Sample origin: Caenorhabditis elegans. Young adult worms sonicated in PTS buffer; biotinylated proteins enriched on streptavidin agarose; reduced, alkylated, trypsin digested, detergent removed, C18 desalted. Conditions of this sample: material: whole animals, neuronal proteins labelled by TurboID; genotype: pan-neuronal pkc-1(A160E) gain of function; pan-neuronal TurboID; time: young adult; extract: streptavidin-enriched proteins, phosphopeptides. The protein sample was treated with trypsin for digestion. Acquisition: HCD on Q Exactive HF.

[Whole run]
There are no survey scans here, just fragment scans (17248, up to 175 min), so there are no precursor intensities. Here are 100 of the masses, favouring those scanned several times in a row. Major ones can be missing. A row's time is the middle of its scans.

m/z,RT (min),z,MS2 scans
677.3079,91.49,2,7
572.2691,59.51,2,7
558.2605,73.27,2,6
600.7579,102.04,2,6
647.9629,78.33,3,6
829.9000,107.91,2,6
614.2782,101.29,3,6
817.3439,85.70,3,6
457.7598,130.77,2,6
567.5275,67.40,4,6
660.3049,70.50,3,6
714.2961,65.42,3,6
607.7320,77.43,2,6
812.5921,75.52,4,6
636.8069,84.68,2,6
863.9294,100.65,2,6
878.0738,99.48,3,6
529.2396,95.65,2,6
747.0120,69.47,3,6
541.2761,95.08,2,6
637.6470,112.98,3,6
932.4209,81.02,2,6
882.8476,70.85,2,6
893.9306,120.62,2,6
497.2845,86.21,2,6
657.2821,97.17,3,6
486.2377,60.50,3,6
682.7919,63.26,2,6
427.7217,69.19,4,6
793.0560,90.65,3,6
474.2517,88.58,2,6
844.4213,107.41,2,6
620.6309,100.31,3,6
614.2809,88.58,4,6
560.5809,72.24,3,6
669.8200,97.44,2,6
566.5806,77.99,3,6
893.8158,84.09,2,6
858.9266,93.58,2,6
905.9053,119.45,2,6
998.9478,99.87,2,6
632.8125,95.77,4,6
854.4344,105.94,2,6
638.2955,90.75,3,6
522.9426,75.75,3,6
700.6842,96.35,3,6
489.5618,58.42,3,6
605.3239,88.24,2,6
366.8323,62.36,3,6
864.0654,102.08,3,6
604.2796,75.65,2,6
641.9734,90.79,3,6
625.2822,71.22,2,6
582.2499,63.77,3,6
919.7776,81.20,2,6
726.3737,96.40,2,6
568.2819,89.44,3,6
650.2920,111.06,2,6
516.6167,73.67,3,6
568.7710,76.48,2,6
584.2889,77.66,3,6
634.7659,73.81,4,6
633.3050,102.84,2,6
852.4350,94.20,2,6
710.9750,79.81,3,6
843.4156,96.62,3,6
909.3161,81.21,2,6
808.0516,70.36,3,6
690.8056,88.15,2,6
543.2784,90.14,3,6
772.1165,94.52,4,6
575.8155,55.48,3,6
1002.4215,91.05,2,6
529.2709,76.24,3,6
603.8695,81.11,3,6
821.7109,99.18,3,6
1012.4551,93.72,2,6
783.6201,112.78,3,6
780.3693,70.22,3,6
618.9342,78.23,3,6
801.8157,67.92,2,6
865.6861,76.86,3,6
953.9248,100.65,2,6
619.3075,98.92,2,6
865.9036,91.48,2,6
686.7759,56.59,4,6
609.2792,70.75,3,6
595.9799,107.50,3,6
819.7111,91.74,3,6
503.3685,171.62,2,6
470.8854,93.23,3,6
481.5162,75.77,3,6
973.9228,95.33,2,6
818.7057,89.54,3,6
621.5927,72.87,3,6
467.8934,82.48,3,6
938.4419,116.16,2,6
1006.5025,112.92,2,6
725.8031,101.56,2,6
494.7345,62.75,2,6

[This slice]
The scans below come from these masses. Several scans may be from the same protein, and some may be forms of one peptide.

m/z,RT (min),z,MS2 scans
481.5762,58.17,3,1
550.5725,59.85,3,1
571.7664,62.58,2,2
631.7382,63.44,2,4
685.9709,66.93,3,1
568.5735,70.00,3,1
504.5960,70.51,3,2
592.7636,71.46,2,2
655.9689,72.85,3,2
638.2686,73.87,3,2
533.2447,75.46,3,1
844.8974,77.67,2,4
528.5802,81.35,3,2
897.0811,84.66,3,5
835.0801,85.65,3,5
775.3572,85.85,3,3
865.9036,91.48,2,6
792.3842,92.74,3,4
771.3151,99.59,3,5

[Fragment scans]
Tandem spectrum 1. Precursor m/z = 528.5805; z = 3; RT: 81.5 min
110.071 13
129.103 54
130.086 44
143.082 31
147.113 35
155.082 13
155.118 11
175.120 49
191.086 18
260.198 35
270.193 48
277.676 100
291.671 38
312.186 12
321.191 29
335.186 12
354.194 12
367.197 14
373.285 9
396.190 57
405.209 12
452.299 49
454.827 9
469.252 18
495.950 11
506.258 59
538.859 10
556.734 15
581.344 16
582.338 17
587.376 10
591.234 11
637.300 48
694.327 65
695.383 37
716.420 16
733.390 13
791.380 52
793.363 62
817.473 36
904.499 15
Possible identities:
  RLS[+79.9663]IENPGMTTER	0.99
Peak labels:
694.327 → y6
793.363 → b6
506.258 → y4
396.190 → y7²⁺
791.380 → y7
175.120 → y1
452.299 → b4-H3PO4
637.300 → y5
270.193 → b2
695.383 → b6-H3PO4
581.344 → b5-H3PO4
155.082 → internal PG
405.209 → y3

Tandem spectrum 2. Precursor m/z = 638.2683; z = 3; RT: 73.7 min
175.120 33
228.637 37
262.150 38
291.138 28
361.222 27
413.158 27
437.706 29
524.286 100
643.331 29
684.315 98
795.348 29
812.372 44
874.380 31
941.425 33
Possible identities:
  KRES[+79.9663]DEFEQC[+57.0215]YVSR	0.99
Peak labels:
524.286 → y4
684.315 → y5
812.372 → y6
262.150 → y2
941.425 → y7
175.120 → y1
795.348 → y6-NH3
437.706 → b7-H3PO4²⁺
361.222 → y3
413.158 → b6²⁺

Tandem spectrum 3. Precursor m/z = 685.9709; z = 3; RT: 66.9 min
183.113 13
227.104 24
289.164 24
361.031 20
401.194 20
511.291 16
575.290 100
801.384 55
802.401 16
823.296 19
Possible identities:
  KDS[+79.9663]GAQSSVVTDPEPPM[+15.9949]SK	0.20
  KDSGAQSS[+79.9663]VVTDPEPPM[+15.9949]SK	0.15
  KDSGAQS[+79.9663]SVVTDPEPPM[+15.9949]SK	0.15
These differ only in where the modification sits.
Peak labels (first sequence):
575.290 → y5
801.384 → y7
227.104 → b2-NH3
401.194 → y7²⁺
823.296 → b8-H2O
511.291 → y5-CH4SO

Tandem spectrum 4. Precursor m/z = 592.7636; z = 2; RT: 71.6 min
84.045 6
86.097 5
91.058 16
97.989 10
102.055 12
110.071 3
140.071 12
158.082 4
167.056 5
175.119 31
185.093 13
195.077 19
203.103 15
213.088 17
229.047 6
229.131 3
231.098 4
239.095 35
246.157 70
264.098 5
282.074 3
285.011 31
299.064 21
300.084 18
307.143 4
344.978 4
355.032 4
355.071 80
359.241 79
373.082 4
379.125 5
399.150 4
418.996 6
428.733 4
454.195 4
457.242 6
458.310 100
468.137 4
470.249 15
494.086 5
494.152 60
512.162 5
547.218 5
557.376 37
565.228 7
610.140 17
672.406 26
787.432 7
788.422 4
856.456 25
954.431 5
Possible identities:
  ETS[+79.9663]DDVVIAR	0.99
Peak labels:
458.310 → y4
359.241 → y3
246.157 → y2
557.376 → y5
175.119 → y1
672.406 → y6
856.456 → y8-H3PO4
213.088 → b2-H2O
610.140 → b5-H2O
203.103 → a2
102.055 → a1
787.432 → y7
84.045 → immonium E-H2O
954.431 → y8
86.097 → immonium L/I
231.098 → b2
428.733 → y8-H3PO4²⁺
229.131 → y2-NH3

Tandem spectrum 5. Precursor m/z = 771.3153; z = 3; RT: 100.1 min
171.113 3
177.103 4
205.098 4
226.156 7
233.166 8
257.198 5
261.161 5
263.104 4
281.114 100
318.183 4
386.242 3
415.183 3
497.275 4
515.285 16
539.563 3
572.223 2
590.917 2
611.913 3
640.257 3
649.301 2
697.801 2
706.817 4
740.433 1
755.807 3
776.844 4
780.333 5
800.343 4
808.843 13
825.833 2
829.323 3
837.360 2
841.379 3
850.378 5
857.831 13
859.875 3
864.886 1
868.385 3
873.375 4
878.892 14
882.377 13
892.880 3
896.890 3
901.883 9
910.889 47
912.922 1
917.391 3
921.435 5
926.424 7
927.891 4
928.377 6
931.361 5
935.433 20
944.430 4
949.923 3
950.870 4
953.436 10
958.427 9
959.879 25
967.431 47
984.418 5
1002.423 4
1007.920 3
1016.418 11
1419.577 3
Possible identities: unidentified

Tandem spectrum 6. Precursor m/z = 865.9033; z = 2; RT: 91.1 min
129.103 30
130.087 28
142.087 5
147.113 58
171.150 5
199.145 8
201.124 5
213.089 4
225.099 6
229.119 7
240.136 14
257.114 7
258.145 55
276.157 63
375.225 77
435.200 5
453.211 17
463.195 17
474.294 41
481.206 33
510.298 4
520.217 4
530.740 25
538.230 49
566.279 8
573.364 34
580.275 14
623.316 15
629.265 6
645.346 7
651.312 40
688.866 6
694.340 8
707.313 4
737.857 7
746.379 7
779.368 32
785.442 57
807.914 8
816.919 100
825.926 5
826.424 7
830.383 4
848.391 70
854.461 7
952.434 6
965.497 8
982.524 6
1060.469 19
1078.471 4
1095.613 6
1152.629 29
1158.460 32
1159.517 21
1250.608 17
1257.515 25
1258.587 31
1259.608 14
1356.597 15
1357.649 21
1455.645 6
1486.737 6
Possible identities:
  [+42.0106]-VDSHGLQS[+79.9663]PDVVVEK	0.99
Peak labels:
816.919 → precursor-H3PO4²⁺
375.225 → y3
848.391 → b8-H3PO4
276.157 → y2
147.113 → y1
785.442 → y7
258.145 → y2-H2O
538.230 → b5
474.294 → y4
651.312 → b6
573.364 → y5
481.206 → b4
1158.460 → b10
779.368 → b7
129.103 → y1-H2O
1152.629 → y11-H3PO4
130.087 → y1-NH3
530.740 → b10-H3PO4²⁺
1257.515 → b11
1060.469 → b10-H3PO4
463.195 → b4-H2O
1250.608 → y11
453.211 → a4
623.316 → a6
1356.597 → b12
580.275 → b11-H3PO4²⁺
199.145 → internal VV
694.340 → y12²⁺
737.857 → y13²⁺
257.114 → b2
854.461 → y8-H3PO4
645.346 → y12-H3PO4²⁺
229.119 → a2
746.379 → y14-H3PO4²⁺
982.524 → y9-H3PO4
225.099 → internal SH
1455.645 → b13
688.866 → y13-H3PO4²⁺
629.265 → b11²⁺
952.434 → y8
1486.737 → b14-H3PO4
1095.613 → y10-H3PO4
171.150 → internal VV-CO
142.087 → b1
510.298 → internal PDVVV
213.089 → internal PD
520.217 → b5-H2O

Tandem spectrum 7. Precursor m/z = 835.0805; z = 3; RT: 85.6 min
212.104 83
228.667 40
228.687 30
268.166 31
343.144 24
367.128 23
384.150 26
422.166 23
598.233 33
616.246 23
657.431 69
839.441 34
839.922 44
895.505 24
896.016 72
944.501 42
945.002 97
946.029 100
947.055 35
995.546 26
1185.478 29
Possible identities:
  DGPNMTPLPVATAGGGDKS[+79.9663]PSVVKK	0.55
  DGPNMTPLPVAT[+79.9663]AGGGDKSPSVVKK	0.05
These differ only in where the modification sits.
Peak labels (first sequence):
946.029 → y20-H3PO4²⁺
212.104 → internal PN
657.431 → y6
944.501 → y19²⁺
228.667 → y4-NH3²⁺
839.441 → y17²⁺
598.233 → b6-H2O
268.166 → internal PVA
384.150 → b4
343.144 → internal PNM
895.505 → y19-H3PO4²⁺
616.246 → b6
367.128 → b4-NH3

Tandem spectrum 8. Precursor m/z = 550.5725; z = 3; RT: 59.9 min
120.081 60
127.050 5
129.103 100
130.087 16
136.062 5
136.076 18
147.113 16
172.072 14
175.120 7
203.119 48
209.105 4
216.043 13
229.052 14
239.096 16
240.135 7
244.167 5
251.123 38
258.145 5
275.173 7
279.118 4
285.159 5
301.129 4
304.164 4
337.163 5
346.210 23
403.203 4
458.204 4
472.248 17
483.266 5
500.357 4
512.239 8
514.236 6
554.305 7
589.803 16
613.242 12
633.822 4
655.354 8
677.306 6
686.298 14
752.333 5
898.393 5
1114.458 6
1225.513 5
Possible identities:
  FMKEDTY[+79.9663]TAHAGAK	0.98
Peak labels:
129.103 → y1-H2O
120.081 → immonium F
251.123 → a2
346.210 → y4
136.076 → immonium Y
130.087 → y1-NH3
147.113 → y1
686.298 → y12²⁺
216.043 → immonium Y(ph)
613.242 → y11-H2O²⁺
655.354 → y7
554.305 → y6
275.173 → y3
677.306 → y12-H2O²⁺
1114.458 → y10
483.266 → y5
898.393 → y8
258.145 → y3-NH3
752.333 → b6
337.163 → internal AHAG
209.105 → internal AH
279.118 → b2

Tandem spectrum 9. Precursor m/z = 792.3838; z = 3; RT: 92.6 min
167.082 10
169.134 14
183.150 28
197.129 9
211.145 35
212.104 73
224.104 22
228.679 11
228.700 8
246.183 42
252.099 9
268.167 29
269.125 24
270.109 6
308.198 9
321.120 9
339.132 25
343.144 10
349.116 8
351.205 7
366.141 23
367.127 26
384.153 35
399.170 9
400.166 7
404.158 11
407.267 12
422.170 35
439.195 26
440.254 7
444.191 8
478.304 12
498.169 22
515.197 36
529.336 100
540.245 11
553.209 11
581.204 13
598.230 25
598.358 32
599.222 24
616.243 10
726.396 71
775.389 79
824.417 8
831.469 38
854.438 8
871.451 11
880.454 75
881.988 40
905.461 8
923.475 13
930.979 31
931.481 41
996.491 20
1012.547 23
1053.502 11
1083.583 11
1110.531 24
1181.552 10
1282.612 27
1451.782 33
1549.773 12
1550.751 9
Possible identities:
  DGPNMTPLPVATAGGGDKS[+79.9663]PSVVK	0.98
Peak labels:
529.336 → y5
775.389 → y16²⁺
880.454 → y18²⁺
212.104 → internal PN
726.396 → y16-H3PO4²⁺
246.183 → y2
931.481 → y19²⁺ iso1
881.988 → y19-H3PO4²⁺
831.469 → y18-H3PO4²⁺
515.197 → b5
211.145 → internal PL
384.153 → b4
1451.782 → y16-H3PO4
598.358 → y6-H3PO4
930.979 → y19²⁺
268.167 → internal PVA
183.150 → internal PL-CO
1282.612 → y13
367.127 → b4-NH3
598.230 → b6-H2O
1110.531 → y11
599.222 → b6-NH3
269.125 → internal GPN
366.141 → b4-H2O
1012.547 → y11-H3PO4
498.169 → b5-NH3
996.491 → y9
169.134 → internal PV-CO
407.267 → internal PLPV
478.304 → internal PLPVA
1549.773 → y16
1083.583 → y12-H3PO4
1053.502 → y10
871.451 → y18-H2O²⁺
616.243 → b6
343.144 → internal PNM
1181.552 → y12
252.099 → b3-H2O
197.129 → internal PV
308.198 → internal PLP
444.191 → internal PNMT
440.254 → internal PVATA
400.166 → internal GPNM
270.109 → b3

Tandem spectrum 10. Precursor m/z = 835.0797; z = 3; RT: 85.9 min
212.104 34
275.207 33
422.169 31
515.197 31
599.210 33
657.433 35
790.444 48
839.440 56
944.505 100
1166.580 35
Relative to scan 9, this peptide measures about 128.09 Da heavier. Recurring here: scan 9's b5. Shifted by that mass, divided by the ion's charge: scan 9's y5 to 657.433 (y6 here), y16²⁺ to 839.440 (y17²⁺ here), y18²⁺ to 944.505 (y19²⁺ here).
Possible identities:
  DGPNMTPLPVATAGGGDKS[+79.9663]PSVVKK	0.50
  DGPNMTPLPVAT[+79.9663]AGGGDKSPSVVKK	0.05
These differ only in where the modification sits.
Peak labels (first sequence):
944.505 → y19²⁺
839.440 → y17²⁺
790.444 → y17-H3PO4²⁺
657.433 → y6
212.104 → internal PN
599.210 → b6-NH3
275.207 → y2
515.197 → b5

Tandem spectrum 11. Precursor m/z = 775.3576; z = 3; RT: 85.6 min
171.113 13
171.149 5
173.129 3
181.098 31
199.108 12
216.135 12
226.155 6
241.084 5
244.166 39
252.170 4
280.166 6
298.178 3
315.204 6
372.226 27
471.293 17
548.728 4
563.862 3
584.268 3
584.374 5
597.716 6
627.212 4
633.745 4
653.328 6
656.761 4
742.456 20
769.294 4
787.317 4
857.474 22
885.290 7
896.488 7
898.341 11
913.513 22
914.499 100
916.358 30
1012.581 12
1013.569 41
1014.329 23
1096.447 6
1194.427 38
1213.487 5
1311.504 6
Possible identities:
  SKT[+79.9663]DDEEEPTVVGN[+0.9840]GTIVGAPK	0.90
Peak labels:
914.499 → y10
1013.569 → y11
244.166 → y2
1194.427 → b10-H2O
916.358 → b8-H3PO4
372.226 → y4
1014.329 → b8
857.474 → y9
742.456 → y8
471.293 → y5
216.135 → b2
199.108 → b2-NH3
885.290 → b7
896.488 → y10-H2O
597.716 → b10-H2O²⁺
315.204 → y3
1311.504 → b11
226.155 → y2-H2O
584.374 → y6
787.317 → b7-H3PO4
627.212 → b5
298.178 → y3-NH3

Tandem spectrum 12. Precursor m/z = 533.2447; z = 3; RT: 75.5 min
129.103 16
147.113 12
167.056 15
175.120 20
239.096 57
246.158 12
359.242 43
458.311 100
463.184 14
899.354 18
Possible identities:
  [+42.0106]-TNRETS[+79.9663]DDVVIAR	0.45
  [+42.0106]-TNRET[+79.9663]SDDVVIAR	0.25
  [+42.0106]-T[+79.9663]NRETSDDVVIAR	0.20
These differ only in where the modification sits.
Peak labels (first sequence):
458.311 → y4
359.242 → y3
175.120 → y1
246.158 → y2

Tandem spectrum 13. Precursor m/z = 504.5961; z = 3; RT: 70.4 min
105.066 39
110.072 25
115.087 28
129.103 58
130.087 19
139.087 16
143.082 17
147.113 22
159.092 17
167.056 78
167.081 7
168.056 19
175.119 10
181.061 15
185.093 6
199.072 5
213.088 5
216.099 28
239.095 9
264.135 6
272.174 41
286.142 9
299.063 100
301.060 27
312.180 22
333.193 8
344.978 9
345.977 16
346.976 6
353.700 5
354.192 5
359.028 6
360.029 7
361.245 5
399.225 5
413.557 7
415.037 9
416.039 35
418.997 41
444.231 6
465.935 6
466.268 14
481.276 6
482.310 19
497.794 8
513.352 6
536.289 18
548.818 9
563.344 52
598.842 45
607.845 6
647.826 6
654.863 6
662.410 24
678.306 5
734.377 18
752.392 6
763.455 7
Possible identities:
  AAKVDS[+79.9663]PTVTTTLK	0.90
Peak labels:
129.103 → y1-H2O
563.344 → y5
115.087 → a2
662.410 → y6
147.113 → y1
130.087 → y1-NH3
143.082 → b2
763.455 → y7
752.392 → b8-H3PO4
361.245 → y3

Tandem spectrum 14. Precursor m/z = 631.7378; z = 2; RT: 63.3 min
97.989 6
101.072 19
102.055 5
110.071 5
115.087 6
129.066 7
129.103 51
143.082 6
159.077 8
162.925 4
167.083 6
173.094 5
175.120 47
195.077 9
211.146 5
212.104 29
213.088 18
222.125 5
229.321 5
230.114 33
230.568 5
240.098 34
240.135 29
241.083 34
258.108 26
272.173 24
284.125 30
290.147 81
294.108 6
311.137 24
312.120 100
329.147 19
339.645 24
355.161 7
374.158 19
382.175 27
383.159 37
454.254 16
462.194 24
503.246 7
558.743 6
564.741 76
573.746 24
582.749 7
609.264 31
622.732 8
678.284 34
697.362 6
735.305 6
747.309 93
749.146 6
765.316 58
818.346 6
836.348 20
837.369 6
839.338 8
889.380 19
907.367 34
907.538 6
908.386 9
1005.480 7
Possible identities:
  QEAASS[+79.9663]FGDDR	0.98
Peak labels:
312.120 → b3-NH3
290.147 → y2
765.316 → y7-H3PO4
175.120 → y1
383.159 → b4-NH3
678.284 → y6-H3PO4
241.083 → b2-NH3
240.098 → b2-H2O
230.114 → a2
609.264 → y5
382.175 → b4-H2O
258.108 → b2
311.137 → b3-H2O
462.194 → y4
339.645 → y6-H3PO4²⁺
836.348 → y8-H3PO4
101.072 → a1
329.147 → b3
159.077 → internal AS
622.732 → precursor-H2O²⁺
582.749 → precursor-H3PO4²⁺
143.082 → internal AA
115.087 → internal AA-CO
102.055 → immonium E

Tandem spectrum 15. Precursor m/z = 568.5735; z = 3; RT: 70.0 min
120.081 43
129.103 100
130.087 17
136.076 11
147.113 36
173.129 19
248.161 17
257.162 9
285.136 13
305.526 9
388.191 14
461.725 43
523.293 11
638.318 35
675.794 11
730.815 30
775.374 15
Possible identities:
  KQS[+79.9663]ENDFHDFQTK	0.99
Peak labels:
129.103 → y1-H2O
120.081 → b2-H2O²⁺
461.725 → y7²⁺
147.113 → y1
638.318 → y5
130.087 → y1-NH3
248.161 → y2
775.374 → y6
388.191 → y6²⁺
285.136 → b5-H3PO4²⁺
523.293 → y4
257.162 → b2

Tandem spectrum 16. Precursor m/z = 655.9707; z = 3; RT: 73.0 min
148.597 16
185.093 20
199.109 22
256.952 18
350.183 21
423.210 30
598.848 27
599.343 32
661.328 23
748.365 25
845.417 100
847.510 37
Possible identities:
  STQQS[+79.9663]PTLPTPSSSTNPR	0.35
  STQQSPT[+79.9663]LPTPSSSTNPR	0.10
  S[+79.9663]TQQSPTLPTPSSSTNPR	0.05
  STQQSPTLPT[+79.9663]PSSSTNPR	0.05
These differ only in where the modification sits.
Peak labels (first sequence):
845.417 → y8
423.210 → y8²⁺
748.365 → y7
661.328 → y6
199.109 → internal PT
185.093 → internal PS

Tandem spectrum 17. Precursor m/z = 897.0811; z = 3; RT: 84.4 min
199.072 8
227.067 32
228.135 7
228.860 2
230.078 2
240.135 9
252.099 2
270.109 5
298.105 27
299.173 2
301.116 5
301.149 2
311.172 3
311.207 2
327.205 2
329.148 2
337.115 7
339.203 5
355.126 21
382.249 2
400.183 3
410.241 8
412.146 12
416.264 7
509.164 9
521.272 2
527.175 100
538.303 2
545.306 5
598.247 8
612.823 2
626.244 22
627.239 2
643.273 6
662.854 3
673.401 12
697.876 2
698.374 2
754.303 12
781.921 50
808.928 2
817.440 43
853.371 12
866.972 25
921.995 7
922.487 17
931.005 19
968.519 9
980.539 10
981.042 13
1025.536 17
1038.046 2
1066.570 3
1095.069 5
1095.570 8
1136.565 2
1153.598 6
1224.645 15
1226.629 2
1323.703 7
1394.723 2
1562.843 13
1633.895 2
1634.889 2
Possible identities: no confident match

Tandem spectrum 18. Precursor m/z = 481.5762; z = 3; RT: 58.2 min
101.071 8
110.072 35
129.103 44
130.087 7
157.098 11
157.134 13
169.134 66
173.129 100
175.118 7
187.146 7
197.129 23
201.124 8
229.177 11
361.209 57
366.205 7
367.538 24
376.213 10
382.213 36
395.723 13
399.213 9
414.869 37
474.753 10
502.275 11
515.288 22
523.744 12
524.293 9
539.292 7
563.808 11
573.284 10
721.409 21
Possible identities:
  TVPVGTS[+79.9663]PPKHSR	0.98
Peak labels:
173.129 → a2
169.134 → internal VP-CO
361.209 → y6²⁺
129.103 → internal VG-CO
414.869 → y11³⁺
110.072 → immonium H
197.129 → internal VP
721.409 → y6
395.723 → y7-H3PO4²⁺
523.744 → y9²⁺
157.098 → internal VG
573.284 → y10²⁺
474.753 → y9-H3PO4²⁺
524.293 → y10-H3PO4²⁺
399.213 → y3
201.124 → b2
175.118 → y1

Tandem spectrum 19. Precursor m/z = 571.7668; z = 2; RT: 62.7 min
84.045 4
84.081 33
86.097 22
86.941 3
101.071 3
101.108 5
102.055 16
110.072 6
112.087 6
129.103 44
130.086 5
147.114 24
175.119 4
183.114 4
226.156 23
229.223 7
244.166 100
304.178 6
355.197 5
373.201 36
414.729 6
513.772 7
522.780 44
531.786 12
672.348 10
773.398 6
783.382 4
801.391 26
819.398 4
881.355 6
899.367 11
Possible identities:
  RFS[+79.9663]PTTEPK	0.75
  RFSPT[+79.9663]TEPK	0.05
These differ only in where the modification sits.
Peak labels (first sequence):
244.166 → y2
129.103 → y1-H2O
522.780 → precursor-H3PO4²⁺
373.201 → b3-H3PO4
84.081 → immonium K-NH3
801.391 → b7-H3PO4
147.114 → y1
226.156 → y2-H2O
102.055 → immonium E
899.367 → b7
672.348 → y6
304.178 → b2
881.355 → b7-H2O
112.087 → immonium R-NH3
130.086 → y1-NH3
355.197 → y3-H2O
101.108 → immonium K
84.045 → immonium E-H2O

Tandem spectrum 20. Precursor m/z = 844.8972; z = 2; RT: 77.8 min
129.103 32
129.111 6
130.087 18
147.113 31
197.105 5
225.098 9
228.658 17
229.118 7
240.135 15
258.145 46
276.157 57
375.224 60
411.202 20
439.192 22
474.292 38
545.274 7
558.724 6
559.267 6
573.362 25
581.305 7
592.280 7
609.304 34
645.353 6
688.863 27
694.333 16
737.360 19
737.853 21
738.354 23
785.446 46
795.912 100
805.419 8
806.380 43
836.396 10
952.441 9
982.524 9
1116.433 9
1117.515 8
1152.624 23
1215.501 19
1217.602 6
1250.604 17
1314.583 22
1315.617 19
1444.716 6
Compared with scan 6, this peptide measures about 42.01 Da lighter. Recurring here: scan 6's y3, y4, y5, y7, y8, y11, y12²⁺ and y13²⁺. Moved by the same mass: that scan's b4 to 439.192, b6 to 609.304, b7 to 737.360, b10 to 1116.433, b11 to 1215.501.
Possible identities:
  VDSHGLQS[+79.9663]PDVVVEK	0.99
Peak labels:
795.912 → precursor-H3PO4²⁺
375.224 → y3
276.157 → y2
785.446 → y7
258.145 → y2-H2O
806.380 → b8-H3PO4
474.292 → y4
609.304 → b6
129.103 → y1-H2O
147.113 → y1
688.863 → y13-H3PO4²⁺
573.362 → y5
738.354 → y13²⁺ iso1
1152.624 → y11-H3PO4
439.192 → b4
1314.583 → b12
737.853 → y13²⁺
411.202 → a4
737.360 → b7
1215.501 → b11
130.087 → y1-NH3
1250.604 → y11
694.333 → y12²⁺
836.396 → precursor-NH3²⁺
225.098 → internal SH
952.441 → y8
982.524 → y9-H3PO4
1116.433 → b10
581.305 → a6
229.118 → internal VE
645.353 → y12-H3PO4²⁺
1444.716 → b14-H3PO4
559.267 → b11-H3PO4²⁺
558.724 → b10²⁺
197.105 → internal SH-CO

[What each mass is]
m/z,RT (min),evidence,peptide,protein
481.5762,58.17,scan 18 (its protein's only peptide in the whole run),TVPVGTS[+79.9663]PPKHSR,rbg-3 (rests on one peptide)
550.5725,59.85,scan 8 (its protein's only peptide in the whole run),FMKEDTY[+79.9663]TAHAGAK,abl-1 (rests on one peptide)
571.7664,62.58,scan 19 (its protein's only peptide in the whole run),RFS[+79.9663]PTTEPK (uncertain),"gpx-2, if the peptide is right (rests on one peptide)"
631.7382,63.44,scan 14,QEAASS[+79.9663]FGDDR,pcca-1
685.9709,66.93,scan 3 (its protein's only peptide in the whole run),KDS[+79.9663]GAQSSVVTDPEPPM[+15.9949]SK (only a guess),"tmem-131, if the peptide is right (rests on one peptide)"
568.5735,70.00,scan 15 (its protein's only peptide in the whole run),KQS[+79.9663]ENDFHDFQTK,tgs-1 (rests on one peptide)
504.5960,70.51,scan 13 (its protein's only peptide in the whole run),AAKVDS[+79.9663]PTVTTTLK,klc-2 (rests on one peptide)
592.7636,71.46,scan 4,ETS[+79.9663]DDVVIAR,cyk-7
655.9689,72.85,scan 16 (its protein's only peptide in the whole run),STQQS[+79.9663]PTLPTPSSSTNPR (only a guess),"lin-7, if the peptide is right (rests on one peptide)"
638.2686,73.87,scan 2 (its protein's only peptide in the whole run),KRES[+79.9663]DEFEQC[+57.0215]YVSR,F10C2.4 (rests on one peptide)
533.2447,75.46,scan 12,[+42.0106]-TNRETS[+79.9663]DDVVIAR (site uncertain),cyk-7
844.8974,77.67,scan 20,VDSHGLQS[+79.9663]PDVVVEK,edc-4
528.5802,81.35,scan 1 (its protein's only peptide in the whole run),RLS[+79.9663]IENPGMTTER,zipt-15 (rests on one peptide)
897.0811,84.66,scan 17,unknown,-
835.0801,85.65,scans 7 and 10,DGPNMTPLPVATAGGGDKS[+79.9663]PSVVKK (uncertain),"pptr-1, if the peptide is right"
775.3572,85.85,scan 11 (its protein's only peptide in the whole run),SKT[+79.9663]DDEEEPTVVGN[+0.9840]GTIVGAPK,uba-1 (rests on one peptide)
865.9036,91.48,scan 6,[+42.0106]-VDSHGLQS[+79.9663]PDVVVEK,edc-4
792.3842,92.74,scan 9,DGPNMTPLPVATAGGGDKS[+79.9663]PSVVK,pptr-1
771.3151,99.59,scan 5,unknown,-

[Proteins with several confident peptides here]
- Scans 4 and 12: 2 peptides of Cytokinesis defective protein 7 (cyk-7, P34325). These scans cover residues 16-28 of its 267 residues.